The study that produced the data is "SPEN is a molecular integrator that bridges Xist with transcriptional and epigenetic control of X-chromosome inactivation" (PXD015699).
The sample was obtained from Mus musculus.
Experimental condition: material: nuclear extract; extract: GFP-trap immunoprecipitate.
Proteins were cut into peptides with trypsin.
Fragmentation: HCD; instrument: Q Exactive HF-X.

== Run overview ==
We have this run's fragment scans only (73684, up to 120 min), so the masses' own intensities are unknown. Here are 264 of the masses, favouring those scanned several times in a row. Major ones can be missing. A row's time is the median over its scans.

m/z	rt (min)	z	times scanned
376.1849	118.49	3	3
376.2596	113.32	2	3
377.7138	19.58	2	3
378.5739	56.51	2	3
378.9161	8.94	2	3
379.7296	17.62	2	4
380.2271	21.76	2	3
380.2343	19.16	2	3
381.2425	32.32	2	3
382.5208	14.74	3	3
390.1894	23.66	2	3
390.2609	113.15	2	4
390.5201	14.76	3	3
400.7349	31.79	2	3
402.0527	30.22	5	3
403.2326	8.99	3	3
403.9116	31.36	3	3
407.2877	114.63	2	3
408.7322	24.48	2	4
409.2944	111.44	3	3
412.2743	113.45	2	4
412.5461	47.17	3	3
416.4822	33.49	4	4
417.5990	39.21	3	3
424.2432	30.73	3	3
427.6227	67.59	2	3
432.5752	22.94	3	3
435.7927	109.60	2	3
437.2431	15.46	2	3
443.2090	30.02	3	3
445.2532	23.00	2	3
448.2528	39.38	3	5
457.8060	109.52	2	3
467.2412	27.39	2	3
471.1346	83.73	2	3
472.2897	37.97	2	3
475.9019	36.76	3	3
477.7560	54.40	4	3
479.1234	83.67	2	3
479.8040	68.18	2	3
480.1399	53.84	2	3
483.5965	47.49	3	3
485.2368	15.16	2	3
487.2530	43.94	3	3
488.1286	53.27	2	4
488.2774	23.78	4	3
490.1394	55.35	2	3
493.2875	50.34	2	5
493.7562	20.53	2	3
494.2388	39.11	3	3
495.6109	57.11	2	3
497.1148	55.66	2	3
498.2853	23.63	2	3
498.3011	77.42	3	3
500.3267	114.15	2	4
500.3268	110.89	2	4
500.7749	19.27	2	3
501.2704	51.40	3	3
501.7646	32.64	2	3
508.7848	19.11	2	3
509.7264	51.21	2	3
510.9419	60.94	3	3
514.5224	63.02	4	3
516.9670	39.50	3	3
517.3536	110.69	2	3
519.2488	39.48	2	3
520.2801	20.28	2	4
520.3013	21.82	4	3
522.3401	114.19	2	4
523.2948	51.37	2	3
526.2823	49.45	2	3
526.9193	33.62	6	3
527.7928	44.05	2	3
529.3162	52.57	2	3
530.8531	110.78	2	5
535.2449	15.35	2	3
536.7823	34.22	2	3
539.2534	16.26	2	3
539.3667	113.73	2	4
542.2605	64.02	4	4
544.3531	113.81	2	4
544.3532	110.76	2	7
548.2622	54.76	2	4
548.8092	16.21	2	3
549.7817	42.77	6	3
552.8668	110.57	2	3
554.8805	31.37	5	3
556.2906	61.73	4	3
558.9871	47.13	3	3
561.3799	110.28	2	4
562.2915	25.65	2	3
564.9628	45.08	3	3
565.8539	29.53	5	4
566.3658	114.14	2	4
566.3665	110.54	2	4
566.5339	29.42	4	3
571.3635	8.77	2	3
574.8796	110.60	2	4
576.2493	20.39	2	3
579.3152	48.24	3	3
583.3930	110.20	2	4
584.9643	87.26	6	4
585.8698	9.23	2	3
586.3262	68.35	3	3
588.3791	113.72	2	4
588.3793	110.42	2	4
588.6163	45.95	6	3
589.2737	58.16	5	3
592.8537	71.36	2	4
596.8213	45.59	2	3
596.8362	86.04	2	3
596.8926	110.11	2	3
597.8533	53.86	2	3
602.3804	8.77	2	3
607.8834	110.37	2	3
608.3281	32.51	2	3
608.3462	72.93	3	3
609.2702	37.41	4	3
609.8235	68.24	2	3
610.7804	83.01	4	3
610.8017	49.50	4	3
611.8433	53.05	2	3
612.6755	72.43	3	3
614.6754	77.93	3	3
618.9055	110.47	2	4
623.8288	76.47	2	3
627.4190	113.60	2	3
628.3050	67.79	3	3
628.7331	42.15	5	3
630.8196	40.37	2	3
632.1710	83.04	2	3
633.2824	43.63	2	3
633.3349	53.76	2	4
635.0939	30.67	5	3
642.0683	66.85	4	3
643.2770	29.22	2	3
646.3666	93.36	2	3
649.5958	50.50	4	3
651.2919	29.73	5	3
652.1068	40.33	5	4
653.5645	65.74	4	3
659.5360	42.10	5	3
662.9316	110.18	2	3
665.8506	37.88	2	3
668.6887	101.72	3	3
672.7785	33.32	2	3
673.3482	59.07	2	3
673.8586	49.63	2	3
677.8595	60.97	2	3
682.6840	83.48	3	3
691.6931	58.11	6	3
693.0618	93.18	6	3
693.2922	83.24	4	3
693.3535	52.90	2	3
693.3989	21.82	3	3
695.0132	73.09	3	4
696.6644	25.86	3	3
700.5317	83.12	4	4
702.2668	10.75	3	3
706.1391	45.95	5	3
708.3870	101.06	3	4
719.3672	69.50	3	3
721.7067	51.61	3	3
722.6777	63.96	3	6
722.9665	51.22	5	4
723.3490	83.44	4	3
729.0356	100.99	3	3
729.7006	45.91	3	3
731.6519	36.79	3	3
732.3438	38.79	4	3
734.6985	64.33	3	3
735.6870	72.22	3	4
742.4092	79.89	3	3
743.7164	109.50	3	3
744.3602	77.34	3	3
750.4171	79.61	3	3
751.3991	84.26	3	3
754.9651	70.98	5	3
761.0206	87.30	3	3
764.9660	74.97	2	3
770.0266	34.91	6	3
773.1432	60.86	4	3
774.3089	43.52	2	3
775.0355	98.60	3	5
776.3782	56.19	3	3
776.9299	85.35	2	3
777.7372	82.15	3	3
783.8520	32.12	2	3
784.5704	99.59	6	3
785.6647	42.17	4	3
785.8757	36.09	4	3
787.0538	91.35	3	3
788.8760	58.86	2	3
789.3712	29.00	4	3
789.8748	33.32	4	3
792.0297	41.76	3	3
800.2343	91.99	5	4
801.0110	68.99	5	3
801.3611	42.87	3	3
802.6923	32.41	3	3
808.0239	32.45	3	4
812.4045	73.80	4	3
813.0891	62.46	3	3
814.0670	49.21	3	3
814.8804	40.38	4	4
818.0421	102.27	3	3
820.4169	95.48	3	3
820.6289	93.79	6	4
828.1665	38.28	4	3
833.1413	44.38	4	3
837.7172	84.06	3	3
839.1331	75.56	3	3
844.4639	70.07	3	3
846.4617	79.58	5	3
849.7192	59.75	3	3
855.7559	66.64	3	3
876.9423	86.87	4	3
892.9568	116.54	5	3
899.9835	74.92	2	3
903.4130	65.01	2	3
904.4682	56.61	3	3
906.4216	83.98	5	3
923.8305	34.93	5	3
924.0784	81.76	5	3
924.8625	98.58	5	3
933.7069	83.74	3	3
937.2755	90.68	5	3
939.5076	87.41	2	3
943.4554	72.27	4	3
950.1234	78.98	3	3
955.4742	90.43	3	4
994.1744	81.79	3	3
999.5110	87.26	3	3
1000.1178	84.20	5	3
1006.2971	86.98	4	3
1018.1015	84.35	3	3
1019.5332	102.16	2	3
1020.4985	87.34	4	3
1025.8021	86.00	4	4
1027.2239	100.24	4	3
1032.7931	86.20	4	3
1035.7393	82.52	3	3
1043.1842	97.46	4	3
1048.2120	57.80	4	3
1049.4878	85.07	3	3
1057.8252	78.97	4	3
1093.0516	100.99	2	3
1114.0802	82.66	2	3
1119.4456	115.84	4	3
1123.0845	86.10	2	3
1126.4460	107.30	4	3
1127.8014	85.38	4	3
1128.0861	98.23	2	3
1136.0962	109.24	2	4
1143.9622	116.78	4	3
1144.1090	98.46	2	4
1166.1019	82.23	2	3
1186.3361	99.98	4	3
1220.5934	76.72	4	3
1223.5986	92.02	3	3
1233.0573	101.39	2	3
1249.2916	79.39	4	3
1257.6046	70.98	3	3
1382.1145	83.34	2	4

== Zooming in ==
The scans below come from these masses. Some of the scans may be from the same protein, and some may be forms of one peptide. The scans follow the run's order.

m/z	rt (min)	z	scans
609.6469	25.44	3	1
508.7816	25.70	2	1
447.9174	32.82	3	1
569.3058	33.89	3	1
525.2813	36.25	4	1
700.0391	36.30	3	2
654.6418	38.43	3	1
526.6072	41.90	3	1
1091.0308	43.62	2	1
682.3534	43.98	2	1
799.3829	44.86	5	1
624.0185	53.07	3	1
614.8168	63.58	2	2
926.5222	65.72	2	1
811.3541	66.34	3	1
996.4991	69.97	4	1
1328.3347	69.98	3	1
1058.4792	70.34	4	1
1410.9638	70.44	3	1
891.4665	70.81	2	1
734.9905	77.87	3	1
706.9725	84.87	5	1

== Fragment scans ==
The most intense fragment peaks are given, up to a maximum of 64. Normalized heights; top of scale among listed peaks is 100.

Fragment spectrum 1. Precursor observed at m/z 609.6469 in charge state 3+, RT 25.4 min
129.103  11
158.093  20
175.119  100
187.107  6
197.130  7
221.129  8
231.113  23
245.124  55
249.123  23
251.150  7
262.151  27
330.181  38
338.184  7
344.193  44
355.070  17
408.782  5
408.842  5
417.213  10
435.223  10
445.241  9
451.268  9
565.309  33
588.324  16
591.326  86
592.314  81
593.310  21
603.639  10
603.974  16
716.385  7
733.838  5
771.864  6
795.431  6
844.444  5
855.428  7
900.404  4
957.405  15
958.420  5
Identified fragments:
ion	m/z
y1	175.12
y1-NH3	158.09
p-NH3³⁺	603.97
y4	588.32
p-H2O³⁺	603.64
y3	451.27
y5	716.39
y2	338.18
b7	855.43
y6	844.44
Peptide candidates:
#1 QIEREAQQQQHLYR (secure)

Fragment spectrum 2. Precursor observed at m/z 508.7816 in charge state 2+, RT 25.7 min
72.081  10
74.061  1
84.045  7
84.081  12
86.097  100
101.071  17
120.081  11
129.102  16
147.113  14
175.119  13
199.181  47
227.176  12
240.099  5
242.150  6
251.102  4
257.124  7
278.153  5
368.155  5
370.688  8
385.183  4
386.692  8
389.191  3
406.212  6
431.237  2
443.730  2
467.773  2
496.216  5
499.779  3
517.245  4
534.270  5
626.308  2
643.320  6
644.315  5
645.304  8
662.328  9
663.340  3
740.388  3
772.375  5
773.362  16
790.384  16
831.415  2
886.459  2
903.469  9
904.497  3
Identified fragments:
ion	m/z
immonium L/I	86.10
a2	199.18
immonium Q	101.07
y1-H2O	129.10
y6-NH3	773.36
y6	790.38
y1	147.11
b2	227.18
immonium K-NH3	84.08
y5	662.33
y7	903.47
y5-NH3	645.30
immonium Q-NH3	84.05
internal QQ	257.12
internal LQ	242.15
y3	406.21
y2	278.15
y4	534.27
y4-NH3	517.25
internal QQQ	385.18
p-H2O²⁺	499.78
y7-NH3²⁺	443.73
Peptide candidates:
#1 ILQQQQMK (secure)

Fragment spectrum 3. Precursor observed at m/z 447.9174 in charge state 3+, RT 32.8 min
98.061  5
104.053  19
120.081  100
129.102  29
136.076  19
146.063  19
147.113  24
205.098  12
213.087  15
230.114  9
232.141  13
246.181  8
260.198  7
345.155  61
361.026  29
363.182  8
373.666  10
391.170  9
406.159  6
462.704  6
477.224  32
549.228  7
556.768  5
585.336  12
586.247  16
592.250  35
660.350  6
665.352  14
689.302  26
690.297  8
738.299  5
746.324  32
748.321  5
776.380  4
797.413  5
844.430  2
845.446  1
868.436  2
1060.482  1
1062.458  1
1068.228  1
Identified fragments:
ion	m/z
y1-H2O	129.10
y1	147.11
b6-NH3	665.35
b5	585.34
y2	246.18
y6	660.35
b7	797.41
b8	868.44
y8	844.43
Peptide candidates:
#1 LIRDSPDAVEVK (probable)
Apparently also in the isolation window: FGPDNMGR/2 at m/z 447.20, with b2 205.10, y2 232.14, y3 363.18, y4 477.22, y5 592.25, y6 689.30, y7 746.32

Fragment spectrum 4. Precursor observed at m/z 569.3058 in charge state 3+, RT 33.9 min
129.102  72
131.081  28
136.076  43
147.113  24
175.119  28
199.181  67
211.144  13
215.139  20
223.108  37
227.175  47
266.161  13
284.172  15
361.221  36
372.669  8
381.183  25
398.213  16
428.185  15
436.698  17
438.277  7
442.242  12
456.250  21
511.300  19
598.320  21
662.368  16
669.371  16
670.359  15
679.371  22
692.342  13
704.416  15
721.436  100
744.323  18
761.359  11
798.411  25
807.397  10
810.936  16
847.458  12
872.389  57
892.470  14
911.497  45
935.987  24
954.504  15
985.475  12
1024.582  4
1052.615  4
Identified fragments:
ion	m/z
y6	721.44
y1-H2O	129.10
internal LL-CO	199.18
b7	872.39
internal LL	227.18
immonium Y	136.08
y6²⁺	361.22
y1	147.11
y4	511.30
b7²⁺	436.70
y3	398.21
b7-NH3²⁺	428.19
y2	284.17
internal IP	211.14
b2	266.16
b8	985.48
b6²⁺	372.67
Peptide candidates:
#1 KHYEDAQIPLLNHK (secure)

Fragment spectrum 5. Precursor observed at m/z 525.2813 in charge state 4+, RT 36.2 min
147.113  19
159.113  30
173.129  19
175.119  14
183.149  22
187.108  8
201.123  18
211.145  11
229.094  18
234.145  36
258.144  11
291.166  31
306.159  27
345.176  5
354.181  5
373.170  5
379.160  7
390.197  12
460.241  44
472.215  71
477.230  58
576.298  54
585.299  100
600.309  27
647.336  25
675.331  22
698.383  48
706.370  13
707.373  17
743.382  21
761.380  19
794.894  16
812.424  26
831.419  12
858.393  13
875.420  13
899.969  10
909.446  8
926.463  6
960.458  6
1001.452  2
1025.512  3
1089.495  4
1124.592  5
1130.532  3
Identified fragments:
ion	m/z
y9-NH3²⁺	472.22
y4	460.24
y2	234.15
y17³⁺	600.31
y6	675.33
a2	173.13
y1	147.11
b2	201.12
y15²⁺	794.89
y8	831.42
y17²⁺	899.97
y9	960.46
y3-H2O	345.18
internal EGVS	373.17
y10	1089.50
Peptide candidates:
#1 LSVPLKADGKEEGVSQPESK (secure)

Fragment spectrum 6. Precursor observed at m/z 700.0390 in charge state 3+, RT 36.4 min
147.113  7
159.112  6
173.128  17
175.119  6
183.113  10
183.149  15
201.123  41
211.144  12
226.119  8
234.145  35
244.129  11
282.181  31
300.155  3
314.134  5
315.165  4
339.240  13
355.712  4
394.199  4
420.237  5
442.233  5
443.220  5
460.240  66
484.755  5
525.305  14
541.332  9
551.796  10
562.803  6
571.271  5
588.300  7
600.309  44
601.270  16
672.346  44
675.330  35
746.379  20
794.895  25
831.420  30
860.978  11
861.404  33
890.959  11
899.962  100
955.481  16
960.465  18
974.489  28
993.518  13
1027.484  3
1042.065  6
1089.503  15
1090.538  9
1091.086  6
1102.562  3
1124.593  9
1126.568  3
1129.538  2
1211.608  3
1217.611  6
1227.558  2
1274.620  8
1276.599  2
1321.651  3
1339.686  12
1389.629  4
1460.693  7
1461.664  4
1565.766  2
The same neutral mass as scan 5, in a different charge state and at about the same time. Shared peaks include that scan's y4, y6, y8, y9, y10, y15²⁺, y17²⁺ and y17³⁺.
Identified fragments:
ion	m/z
y17²⁺	899.96
y4	460.24
y17³⁺	600.31
b2	201.12
y2	234.15
y6	675.33
b3-H2O	282.18
y8	831.42
y15²⁺	794.90
y9	960.47
a2	173.13
y10	1089.50
internal PL-CO	183.15
internal PLKAD	525.31
internal PLK	339.24
internal PL	211.14
internal GVS	244.13
y17-H2O²⁺	890.96
b2-H2O	183.11
internal QP	226.12
y12	1274.62
y5	588.30
y1	147.11
y14	1460.69
y11	1217.61
y5-NH3	571.27
y4-H2O	442.23
internal PES	314.13
internal KAD	315.17
Peptide candidates:
#1 LSVPLKADGKEEGVSQPESK (secure)

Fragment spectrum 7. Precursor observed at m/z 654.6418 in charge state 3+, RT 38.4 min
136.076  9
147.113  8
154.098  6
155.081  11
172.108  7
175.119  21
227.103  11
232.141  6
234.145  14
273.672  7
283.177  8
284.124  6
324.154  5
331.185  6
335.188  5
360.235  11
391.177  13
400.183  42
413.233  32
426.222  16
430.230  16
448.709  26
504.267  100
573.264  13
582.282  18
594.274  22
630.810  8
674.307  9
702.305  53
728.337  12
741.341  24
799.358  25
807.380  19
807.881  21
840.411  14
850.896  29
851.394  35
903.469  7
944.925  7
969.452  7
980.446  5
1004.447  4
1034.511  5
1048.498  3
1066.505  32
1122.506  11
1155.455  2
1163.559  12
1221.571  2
Identified fragments:
ion	m/z
b6	702.31
b7²⁺	400.18
y10	1066.51
b8²⁺	448.71
b7	799.36
y7	741.34
y6	594.27
b15²⁺ M+1	807.88
b15²⁺	807.38
y11²⁺	582.28
y8	840.41
y2	234.15
b5	573.26
b7-H2O²⁺	391.18
b13²⁺	728.34
y11	1163.56
internal EP	227.10
b10	1122.51
a6	674.31
y1	147.11
y12²⁺	630.81
y9	969.45
internal EPP	324.15
y10-H2O	1048.50
b11	1221.57
Peptide candidates:
#1 TERGEEPPPEVFSTGDSK (secure)

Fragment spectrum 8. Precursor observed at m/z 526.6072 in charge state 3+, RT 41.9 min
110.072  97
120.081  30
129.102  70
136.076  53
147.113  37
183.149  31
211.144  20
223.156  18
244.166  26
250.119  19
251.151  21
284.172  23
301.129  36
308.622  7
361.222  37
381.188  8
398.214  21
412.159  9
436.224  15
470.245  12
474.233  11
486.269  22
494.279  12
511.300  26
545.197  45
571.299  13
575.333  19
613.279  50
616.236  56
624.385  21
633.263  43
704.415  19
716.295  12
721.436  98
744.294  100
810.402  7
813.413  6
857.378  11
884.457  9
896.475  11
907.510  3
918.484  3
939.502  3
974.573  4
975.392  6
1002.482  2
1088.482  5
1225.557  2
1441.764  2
Against scan 4, the neutral mass is about 128.10 Da lighter. Recurring here: scan 4's y1, y2, y3, y4, y6 and y6²⁺. Shifted by that mass, divided by the ion's charge: that scan's b6²⁺ to 308.62 (b5²⁺ here), b7 to 744.29 (b6 here), b8 to 857.38 (b7 here).
Identified fragments:
ion	m/z
b6	744.29
y6	721.44
immonium H	110.07
y1-H2O	129.10
b5	616.24
immonium Y	136.08
b4	545.20
y1	147.11
y6²⁺	361.22
b2	301.13
internal IP-CO	183.15
y4	511.30
y2	284.17
y3	398.21
y5	624.39
internal IP	211.14
internal PLLNH	575.33
y6-NH3	704.42
a6	716.30
b7	857.38
b3-H2O	412.16
y3-NH3	381.19
b5²⁺	308.62
Peptide candidates:
#1 HYEDAQIPLLNHK (secure)

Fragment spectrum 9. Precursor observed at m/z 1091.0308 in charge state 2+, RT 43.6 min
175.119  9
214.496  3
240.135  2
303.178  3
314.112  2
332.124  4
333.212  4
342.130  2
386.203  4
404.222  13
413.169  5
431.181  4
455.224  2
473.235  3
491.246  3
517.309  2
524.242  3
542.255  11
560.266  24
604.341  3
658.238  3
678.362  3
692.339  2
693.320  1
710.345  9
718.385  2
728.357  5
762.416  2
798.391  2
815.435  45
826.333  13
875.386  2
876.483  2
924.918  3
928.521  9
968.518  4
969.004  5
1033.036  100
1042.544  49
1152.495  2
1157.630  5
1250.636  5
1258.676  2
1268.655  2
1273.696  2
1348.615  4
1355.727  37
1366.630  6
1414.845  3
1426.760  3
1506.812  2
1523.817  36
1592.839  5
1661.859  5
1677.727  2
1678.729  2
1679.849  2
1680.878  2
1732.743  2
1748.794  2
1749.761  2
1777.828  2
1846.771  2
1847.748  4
Identified fragments: -
Peptide candidates: not identified

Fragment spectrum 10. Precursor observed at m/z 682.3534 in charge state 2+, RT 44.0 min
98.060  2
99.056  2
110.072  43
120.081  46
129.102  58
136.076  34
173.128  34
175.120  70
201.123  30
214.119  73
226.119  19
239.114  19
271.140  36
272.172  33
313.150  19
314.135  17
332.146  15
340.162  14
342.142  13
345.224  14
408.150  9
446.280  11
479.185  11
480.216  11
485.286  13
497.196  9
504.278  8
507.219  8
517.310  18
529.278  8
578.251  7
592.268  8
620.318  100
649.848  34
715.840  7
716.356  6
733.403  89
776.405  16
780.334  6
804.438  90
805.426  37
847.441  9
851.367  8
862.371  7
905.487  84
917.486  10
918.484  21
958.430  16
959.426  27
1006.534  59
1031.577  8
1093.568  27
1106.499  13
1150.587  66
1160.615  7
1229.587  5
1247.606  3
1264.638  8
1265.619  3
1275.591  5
Identified fragments:
ion	m/z
y6	620.32
y8	804.44
y7	733.40
y9	905.49
b2	214.12
y1	175.12
y12	1150.59
y10	1006.53
b3	271.14
y11	1093.57
y5	517.31
b4-H2O	340.16
y3	345.22
y13	1264.64
y13-NH3	1247.61
Peptide candidates:
#1 VNGSTTAICATGLR (secure)

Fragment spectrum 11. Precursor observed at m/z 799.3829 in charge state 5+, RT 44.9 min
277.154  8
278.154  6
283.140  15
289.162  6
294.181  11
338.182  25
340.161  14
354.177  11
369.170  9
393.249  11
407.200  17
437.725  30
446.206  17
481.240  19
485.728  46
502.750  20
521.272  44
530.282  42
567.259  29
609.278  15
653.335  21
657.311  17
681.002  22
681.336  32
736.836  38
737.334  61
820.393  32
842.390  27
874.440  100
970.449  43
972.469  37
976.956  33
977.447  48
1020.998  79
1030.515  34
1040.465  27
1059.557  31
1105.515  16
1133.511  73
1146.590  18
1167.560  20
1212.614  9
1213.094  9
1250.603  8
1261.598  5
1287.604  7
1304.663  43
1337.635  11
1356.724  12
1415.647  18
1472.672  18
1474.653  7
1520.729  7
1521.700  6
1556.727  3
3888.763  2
Identified fragments:
ion	m/z
y7	874.44
y18²⁺	1021.00
b9	1133.51
b13²⁺ M+1	737.33
b8²⁺	485.73
y4	521.27
y11	1304.66
b8	970.45
b13²⁺	736.84
y17²⁺	972.47
b18²⁺	976.96
y18³⁺ M+1	681.34
y7²⁺	437.73
b9²⁺	567.26
b7	842.39
y18³⁺	681.00
internal PPTGQ	481.24
b12	1415.65
b13	1472.67
internal QYPG	446.21
b5	657.31
a9	1105.52
internal PPYGGH	609.28
internal PGQ	283.14
internal QPN	340.16
internal PQQ	354.18
internal LY	277.15
Peptide candidates:
#1 RHEAYGQQYPGQGPPTGQPPYGGHQPGLYPQQPNYK (probable)

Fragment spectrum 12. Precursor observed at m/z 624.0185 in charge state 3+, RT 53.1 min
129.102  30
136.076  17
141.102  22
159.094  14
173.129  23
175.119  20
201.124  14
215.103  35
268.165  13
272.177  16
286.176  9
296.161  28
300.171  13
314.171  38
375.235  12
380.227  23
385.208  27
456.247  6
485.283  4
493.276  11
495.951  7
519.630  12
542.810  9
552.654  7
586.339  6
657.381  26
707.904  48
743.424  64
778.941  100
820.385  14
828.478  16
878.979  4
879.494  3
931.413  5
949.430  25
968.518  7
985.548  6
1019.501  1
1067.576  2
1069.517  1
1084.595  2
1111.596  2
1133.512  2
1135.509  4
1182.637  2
Identified fragments:
ion	m/z
y14²⁺	778.94
y13²⁺	743.42
y12²⁺	707.90
b3	314.17
b2	215.10
b3-H2O	296.16
b4	385.21
y11²⁺	657.38
internal TV-CO	173.13
y6²⁺	380.23
y1	175.12
y15²⁺	828.48
internal TV	201.12
y14³⁺	519.63
y3	375.24
y8²⁺	493.28
a3	286.18
y9²⁺	542.81
y8-NH3	968.52
y15³⁺	552.65
y16³⁺	586.34
b5	456.25
y8	985.55
b11	1111.60
Peptide candidates:
#1 [Acetyl]-ATVAATTKVPEIRDVTR (secure)

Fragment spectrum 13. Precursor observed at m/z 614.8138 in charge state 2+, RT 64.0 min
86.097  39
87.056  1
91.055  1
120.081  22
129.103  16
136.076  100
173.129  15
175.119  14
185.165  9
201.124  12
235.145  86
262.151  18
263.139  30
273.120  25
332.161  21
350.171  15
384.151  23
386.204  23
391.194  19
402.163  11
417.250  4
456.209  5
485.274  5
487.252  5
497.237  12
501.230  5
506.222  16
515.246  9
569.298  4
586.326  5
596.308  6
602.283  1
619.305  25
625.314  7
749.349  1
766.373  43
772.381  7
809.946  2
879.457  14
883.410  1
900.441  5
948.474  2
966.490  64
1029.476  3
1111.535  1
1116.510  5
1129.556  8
Identified fragments:
ion	m/z
immonium Y	136.08
a2	235.15
y8	966.49
y6	766.37
immonium L/I	86.10
b2	263.14
y5	619.31
immonium F	120.08
b3-H2O	332.16
y3	391.19
y2	262.15
y4	506.22
b3	350.17
internal SL-CO	173.13
y1	175.12
y7	879.46
internal SL	201.12
y9	1129.56
y8-H2O	948.47
y9-H2O	1111.54
y5-NH3	602.28
y6-NH3	749.35
Peptide candidates:
#1 VYSLFLDESR (secure)

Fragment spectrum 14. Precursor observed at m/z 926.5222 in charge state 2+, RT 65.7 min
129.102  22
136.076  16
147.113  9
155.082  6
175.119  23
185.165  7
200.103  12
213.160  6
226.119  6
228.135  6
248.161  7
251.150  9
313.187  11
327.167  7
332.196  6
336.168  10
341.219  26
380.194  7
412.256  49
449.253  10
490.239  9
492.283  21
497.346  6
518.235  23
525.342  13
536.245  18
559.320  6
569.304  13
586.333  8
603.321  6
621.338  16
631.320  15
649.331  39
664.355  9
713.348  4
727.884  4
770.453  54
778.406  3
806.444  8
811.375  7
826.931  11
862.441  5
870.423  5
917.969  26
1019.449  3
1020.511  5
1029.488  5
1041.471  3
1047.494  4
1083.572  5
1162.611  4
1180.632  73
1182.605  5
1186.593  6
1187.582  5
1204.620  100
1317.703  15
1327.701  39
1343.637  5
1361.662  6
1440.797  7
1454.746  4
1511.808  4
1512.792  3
Identified fragments:
ion	m/z
y11	1180.63
y7	770.45
b4	412.26
y12	1327.70
b3	341.22
y1	175.12
b5	525.34
internal QAI	313.19
y12²⁺	664.36
y13	1440.80
a2	185.17
b2	213.16
a5	497.35
internal AIF	332.20
y10	1083.57
b11-NH3	1162.61
Peptide candidates:
#1 LVQAIFPTPDPAALKDR (secure)

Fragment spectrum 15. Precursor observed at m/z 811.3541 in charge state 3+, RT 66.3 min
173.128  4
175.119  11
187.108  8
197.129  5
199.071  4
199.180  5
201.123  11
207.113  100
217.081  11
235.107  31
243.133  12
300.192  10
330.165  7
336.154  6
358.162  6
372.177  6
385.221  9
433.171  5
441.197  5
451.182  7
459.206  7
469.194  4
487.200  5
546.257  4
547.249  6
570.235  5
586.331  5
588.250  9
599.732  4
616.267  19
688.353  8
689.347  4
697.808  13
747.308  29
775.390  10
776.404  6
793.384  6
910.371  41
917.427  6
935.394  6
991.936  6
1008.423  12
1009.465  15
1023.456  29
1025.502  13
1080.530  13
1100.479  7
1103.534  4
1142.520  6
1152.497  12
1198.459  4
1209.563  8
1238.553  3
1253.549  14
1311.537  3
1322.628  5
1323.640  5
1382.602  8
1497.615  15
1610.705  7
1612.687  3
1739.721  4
Identified fragments: -
Peptide candidates: no reliable match

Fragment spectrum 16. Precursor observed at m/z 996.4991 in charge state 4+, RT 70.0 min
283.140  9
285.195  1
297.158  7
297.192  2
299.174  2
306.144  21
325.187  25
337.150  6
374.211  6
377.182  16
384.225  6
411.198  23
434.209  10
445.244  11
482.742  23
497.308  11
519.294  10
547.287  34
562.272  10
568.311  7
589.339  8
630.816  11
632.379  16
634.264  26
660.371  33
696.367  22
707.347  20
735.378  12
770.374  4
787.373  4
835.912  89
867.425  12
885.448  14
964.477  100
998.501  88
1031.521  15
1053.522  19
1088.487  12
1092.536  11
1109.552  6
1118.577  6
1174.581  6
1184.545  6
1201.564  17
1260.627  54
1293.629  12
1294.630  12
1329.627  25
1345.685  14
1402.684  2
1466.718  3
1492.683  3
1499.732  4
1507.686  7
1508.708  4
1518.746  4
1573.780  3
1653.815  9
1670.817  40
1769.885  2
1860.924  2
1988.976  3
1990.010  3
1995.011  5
Identified fragments:
ion	m/z
y8	964.48
y15²⁺	835.91
y11	1260.63
y15	1670.82
b6	547.29
b7	660.37
internal PYMNQ	634.26
internal PQV	325.19
y8²⁺	482.74
internal PGQQ	411.20
internal PQTQLQ	696.37
b3	306.14
y19-NH3²⁺	1053.52
b4	377.18
a7	632.38
y16²⁺	885.45
y24²⁺	1345.69
b12 M+1	1294.63
y7	867.43
b12	1293.63
y11²⁺	630.82
y9	1092.54
y4	562.27
a6	519.29
internal PGQ	283.14
internal PQTQL	568.31
internal QPA	297.16
y20²⁺	1118.58
y18	1995.01
y6	770.37
b14	1518.75
b18	1988.98
y16	1769.89
b17	1860.92
Peptide candidates:
#1 AYAALGLPYMNQPQTQLQPQVPGQQPAQPPAHQQMR (secure)

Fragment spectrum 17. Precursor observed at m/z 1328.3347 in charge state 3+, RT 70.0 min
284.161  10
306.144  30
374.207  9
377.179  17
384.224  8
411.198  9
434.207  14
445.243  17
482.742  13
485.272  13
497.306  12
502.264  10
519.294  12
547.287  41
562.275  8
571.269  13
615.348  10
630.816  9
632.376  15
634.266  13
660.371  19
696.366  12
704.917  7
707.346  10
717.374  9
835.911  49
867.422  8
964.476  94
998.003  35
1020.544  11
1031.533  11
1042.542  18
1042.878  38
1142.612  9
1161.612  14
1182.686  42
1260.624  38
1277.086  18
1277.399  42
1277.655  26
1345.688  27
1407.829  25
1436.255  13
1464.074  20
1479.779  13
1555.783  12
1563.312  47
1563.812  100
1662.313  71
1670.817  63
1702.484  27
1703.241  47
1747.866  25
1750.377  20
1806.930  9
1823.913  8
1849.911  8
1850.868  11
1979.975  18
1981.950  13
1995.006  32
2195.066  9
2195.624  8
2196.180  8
Same neutral mass as scan 16, at another charge and at about the same time. Recurring here: scan 16's y8, y8²⁺, y11, y11²⁺, y15, y15²⁺, y18 and y24²⁺.
Identified fragments:
ion	m/z
y8	964.48
y29²⁺	1662.31
y15	1670.82
y15²⁺	835.91
b6	547.29
y11	1260.62
y18²⁺	998.00
y18	1995.01
b3	306.14
y24²⁺	1345.69
b7	660.37
b4	377.18
a7	632.38
y8²⁺	482.74
internal PYMNQ	634.27
internal PQTQLQ	696.37
a6	519.29
y11²⁺	630.82
internal PGQQ	411.20
internal LPY	374.21
y4	562.28
y7	867.42
Peptide candidates:
#1 AYAALGLPYMNQPQTQLQPQVPGQQPAQPPAHQQMR (probable)

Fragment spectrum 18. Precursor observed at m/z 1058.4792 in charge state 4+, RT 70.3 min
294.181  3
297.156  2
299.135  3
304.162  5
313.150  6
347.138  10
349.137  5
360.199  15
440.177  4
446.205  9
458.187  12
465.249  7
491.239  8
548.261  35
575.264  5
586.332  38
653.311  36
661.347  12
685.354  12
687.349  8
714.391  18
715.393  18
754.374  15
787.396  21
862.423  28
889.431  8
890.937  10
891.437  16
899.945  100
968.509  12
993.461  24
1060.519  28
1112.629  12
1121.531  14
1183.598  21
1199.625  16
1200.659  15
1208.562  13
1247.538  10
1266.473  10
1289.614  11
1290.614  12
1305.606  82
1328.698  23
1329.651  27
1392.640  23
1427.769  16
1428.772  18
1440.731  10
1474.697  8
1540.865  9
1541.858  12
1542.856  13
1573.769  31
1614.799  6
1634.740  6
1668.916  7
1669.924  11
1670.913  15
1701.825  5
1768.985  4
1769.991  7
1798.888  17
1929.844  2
Identified fragments:
ion	m/z
y13	1305.61
y13²⁺	653.31
y5	548.26
b15	1573.77
y8	862.42
b10	1060.52
y9	993.46
y14	1392.64
b15²⁺	787.40
y3	360.20
y11	1121.53
y12	1208.56
b7	685.35
y6	661.35
internal PGSSE	458.19
b12 M+1	1290.61
b12	1289.61
internal SGAM	347.14
internal MSNL	446.21
b14	1474.70
y4	491.24
b9²⁺	465.25
internal QSP	313.15
y16	1634.74
internal PNS	299.14
Peptide candidates:
#1 KVPGSSEPFMTQGQVPNSGMQDMYNQSPSGAMSNLGMGQR (probable)
Apparently also in the isolation window: FGIPSSSSGLSQTLTSTGNFK/2 at m/z 1058.53, with y2 294.18, y7 754.37, y9 968.51, y11 1183.60, y14 1440.73, y16 1614.80, y17 1701.83, y18 1798.89

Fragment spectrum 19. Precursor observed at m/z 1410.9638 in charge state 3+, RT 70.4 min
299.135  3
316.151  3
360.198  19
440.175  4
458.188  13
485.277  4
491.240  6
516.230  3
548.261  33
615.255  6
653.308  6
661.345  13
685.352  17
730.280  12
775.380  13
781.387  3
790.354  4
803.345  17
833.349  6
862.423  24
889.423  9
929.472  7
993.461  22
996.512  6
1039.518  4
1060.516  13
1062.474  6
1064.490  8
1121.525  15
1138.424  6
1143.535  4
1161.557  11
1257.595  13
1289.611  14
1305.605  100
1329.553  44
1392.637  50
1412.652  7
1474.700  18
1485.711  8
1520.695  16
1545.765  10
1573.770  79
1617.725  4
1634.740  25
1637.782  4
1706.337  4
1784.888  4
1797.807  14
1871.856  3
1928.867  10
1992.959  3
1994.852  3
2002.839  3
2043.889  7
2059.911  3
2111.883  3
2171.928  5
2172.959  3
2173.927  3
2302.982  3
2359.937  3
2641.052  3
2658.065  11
The same neutral mass as scan 18, in a different charge state and at about the same time. Recurring here: that scan's y6, y8, y9, y11, y13, y13²⁺, y14 and y16.
Identified fragments:
ion	m/z
y13	1305.61
b15	1573.77
y14	1392.64
y25²⁺	1329.55
y5	548.26
y16	1634.74
y8	862.42
y9	993.46
y3	360.20
b14	1474.70
b7	685.35
y15	1520.70
y11	1121.53
b12	1289.61
y17	1797.81
internal PGSSE	458.19
b10	1060.52
y6	661.35
y7	775.38
b11	1161.56
a15	1545.77
y18	1928.87
y10	1064.49
y19	2043.89
b9	929.47
y13²⁺	653.31
y4	491.24
internal PNSGMQ	615.26
y20	2171.93
y16-NH3	1617.73
b17	1784.89
b11-H2O	1143.54
y21	2302.98
y25-NH3	2641.05
internal PNS	299.14
Peptide candidates:
#1 KVPGSSEPFMTQGQVPNSGMQDMYNQSPSGAMSNLGMGQR (secure)

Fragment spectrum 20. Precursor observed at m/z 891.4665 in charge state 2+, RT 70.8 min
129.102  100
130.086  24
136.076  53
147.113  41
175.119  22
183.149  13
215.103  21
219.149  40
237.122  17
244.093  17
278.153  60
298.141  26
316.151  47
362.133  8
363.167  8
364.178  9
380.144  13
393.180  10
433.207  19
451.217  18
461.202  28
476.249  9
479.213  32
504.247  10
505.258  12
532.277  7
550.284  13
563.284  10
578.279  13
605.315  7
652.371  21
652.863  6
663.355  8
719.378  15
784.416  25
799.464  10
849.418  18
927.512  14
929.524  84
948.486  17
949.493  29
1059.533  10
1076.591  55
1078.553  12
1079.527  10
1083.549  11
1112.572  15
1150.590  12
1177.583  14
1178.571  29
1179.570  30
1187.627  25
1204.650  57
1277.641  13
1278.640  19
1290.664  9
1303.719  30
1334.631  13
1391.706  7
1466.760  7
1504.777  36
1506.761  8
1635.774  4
Identified fragments:
ion	m/z
y1-H2O	129.10
y8	929.52
y2	278.15
y10	1204.65
y9	1076.59
immonium Y	136.08
b3	316.15
y1	147.11
b13	1504.78
b4	479.21
y11	1303.72
b4-H2O	461.20
b3-H2O	298.14
y10-NH3	1187.63
y13²⁺	784.42
y1-NH3	130.09
b2	215.10
a4	451.22
a5	550.28
internal DTY	380.14
b5	578.28
y3	393.18
y5	563.28
internal DTY-H2O	362.13
Peptide candidates:
#1 VDTYVQFPLRGLDMK (secure)

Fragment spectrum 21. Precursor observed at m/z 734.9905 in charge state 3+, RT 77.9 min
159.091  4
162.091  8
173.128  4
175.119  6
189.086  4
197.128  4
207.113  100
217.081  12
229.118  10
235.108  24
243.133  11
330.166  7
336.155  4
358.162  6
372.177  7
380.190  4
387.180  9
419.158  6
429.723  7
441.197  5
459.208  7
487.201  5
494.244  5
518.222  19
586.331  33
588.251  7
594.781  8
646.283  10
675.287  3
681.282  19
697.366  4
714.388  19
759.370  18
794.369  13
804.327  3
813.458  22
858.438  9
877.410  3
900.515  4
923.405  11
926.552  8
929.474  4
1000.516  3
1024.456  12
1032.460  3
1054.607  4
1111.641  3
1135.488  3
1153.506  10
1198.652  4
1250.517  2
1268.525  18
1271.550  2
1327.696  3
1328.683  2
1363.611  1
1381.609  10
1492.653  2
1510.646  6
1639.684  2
Identified fragments:
ion	m/z
a2	207.11
b2	235.11
y5	681.28
y4	518.22
y10	1268.53
y6	794.37
y8	1024.46
internal TD	217.08
y7	923.41
internal LE	243.13
y11	1381.61
internal DL	229.12
y9	1153.51
y3	387.18
internal LEE	372.18
internal TDL	330.17
internal TDLE	459.21
y12	1510.65
internal DLE	358.16
internal DLEE	487.20
b3	336.16
internal TD-CO	189.09
b6-H2O	675.29
b9-H2O	1032.46
y9-H2O	1135.49
b7-H2O	804.33
y10-H2O	1250.52
y13	1639.68
y12-H2O	1492.65
y11-H2O	1363.61
Peptide candidates:
#1 SFTDLEELDETELYMCHK (secure)

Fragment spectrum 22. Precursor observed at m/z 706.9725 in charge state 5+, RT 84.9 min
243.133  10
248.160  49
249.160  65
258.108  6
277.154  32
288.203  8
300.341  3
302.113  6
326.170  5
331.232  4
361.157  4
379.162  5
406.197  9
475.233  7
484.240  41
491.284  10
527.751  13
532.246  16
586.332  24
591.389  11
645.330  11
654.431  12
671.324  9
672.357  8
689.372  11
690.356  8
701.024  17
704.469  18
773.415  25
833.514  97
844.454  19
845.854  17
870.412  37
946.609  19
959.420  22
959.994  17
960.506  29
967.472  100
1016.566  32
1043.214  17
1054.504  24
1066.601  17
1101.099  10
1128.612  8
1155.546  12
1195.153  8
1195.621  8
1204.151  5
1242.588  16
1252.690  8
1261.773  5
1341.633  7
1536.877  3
Identified fragments:
ion	m/z
y8	967.47
y2	248.16
y8²⁺	484.24
y7	870.41
y9	1054.50
y11	1242.59
y9²⁺	527.75
y10	1155.55
y4	491.28
y12²⁺	671.32
y21-NH3²⁺	1195.15
y12	1341.63
y8-H2O²⁺	475.23
internal PID	326.17
internal SYQ	379.16
Peptide candidates:
#1 GTSYQSPHGIPIDLLDRLLIVSTSPYSEKDTK (probable)

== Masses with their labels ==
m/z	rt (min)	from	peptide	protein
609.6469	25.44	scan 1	QIEREAQQQQHLYR	Crebbp
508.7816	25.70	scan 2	ILQQQQMK	Crebbp
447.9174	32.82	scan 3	LIRDSPDAVEVK	Gtf2ird1
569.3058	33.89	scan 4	KHYEDAQIPLLNHK	Usp3
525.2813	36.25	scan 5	LSVPLKADGKEEGVSQPESK	Arid1b
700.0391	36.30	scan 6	LSVPLKADGKEEGVSQPESK	Arid1b
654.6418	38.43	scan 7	TERGEEPPPEVFSTGDSK	Arid1b
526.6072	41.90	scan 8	HYEDAQIPLLNHK	Usp3
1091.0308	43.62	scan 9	unlabelled	-
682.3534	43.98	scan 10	VNGSTTAICATGLR	Usp3
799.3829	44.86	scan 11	RHEAYGQQYPGQGPPTGQPPYGGHQPGLYPQQPNYK	Arid1b
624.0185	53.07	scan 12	[Acetyl]-ATVAATTKVPEIRDVTR	Ruvbl2
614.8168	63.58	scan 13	VYSLFLDESR	Ruvbl2
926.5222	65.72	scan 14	LVQAIFPTPDPAALKDR	Crebbp (or a close relative)
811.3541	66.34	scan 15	unlabelled	-
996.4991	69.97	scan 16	AYAALGLPYMNQPQTQLQPQVPGQQPAQPPAHQQMR	Crebbp
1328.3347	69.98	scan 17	AYAALGLPYMNQPQTQLQPQVPGQQPAQPPAHQQMR	Crebbp
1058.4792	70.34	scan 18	KVPGSSEPFMTQGQVPNSGMQDMYNQSPSGAMSNLGMGQR	Arid1b
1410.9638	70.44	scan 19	KVPGSSEPFMTQGQVPNSGMQDMYNQSPSGAMSNLGMGQR	Arid1b
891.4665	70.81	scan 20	VDTYVQFPLRGLDMK	Usp3
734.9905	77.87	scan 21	SFTDLEELDETELYMCHK	Usp3
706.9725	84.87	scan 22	GTSYQSPHGIPIDLLDRLLIVSTSPYSEKDTK	Ruvbl2

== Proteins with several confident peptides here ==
- Scans 1, 2, 14, 16 and 17: 4 peptides of Histone lysine acetyltransferase CREBBP (Crebbp, P45481). These scans cover residues 483-518, 607-623, 1962-1975 and 2294-2301 of its 2441 residues. 1 of the peptides could also come from a close relative.
- Scans 4, 8, 10, 20 and 21: 5 peptides of Ubiquitin carboxyl-terminal hydrolase 3 (Usp3, Q91W36). These scans cover residues 59-72, 149-162, 370-387 and 424-438 of its 520 residues.
- Scans 5, 6, 7, 11, 18 and 19: 4 peptides of AT-rich interactive domain-containing protein 1B (Arid1b, E9Q4N7). These scans cover residues 1028-1047, 1213-1230, 1344-1383 and 1395-1430 of its 2306 residues.
- Scans 12, 13 and 22: 3 peptides of RuvB-like 2 (Ruvbl2, Q9WTM5). These scans cover residues 2-18, 337-368 and 429-438 of its 463 residues.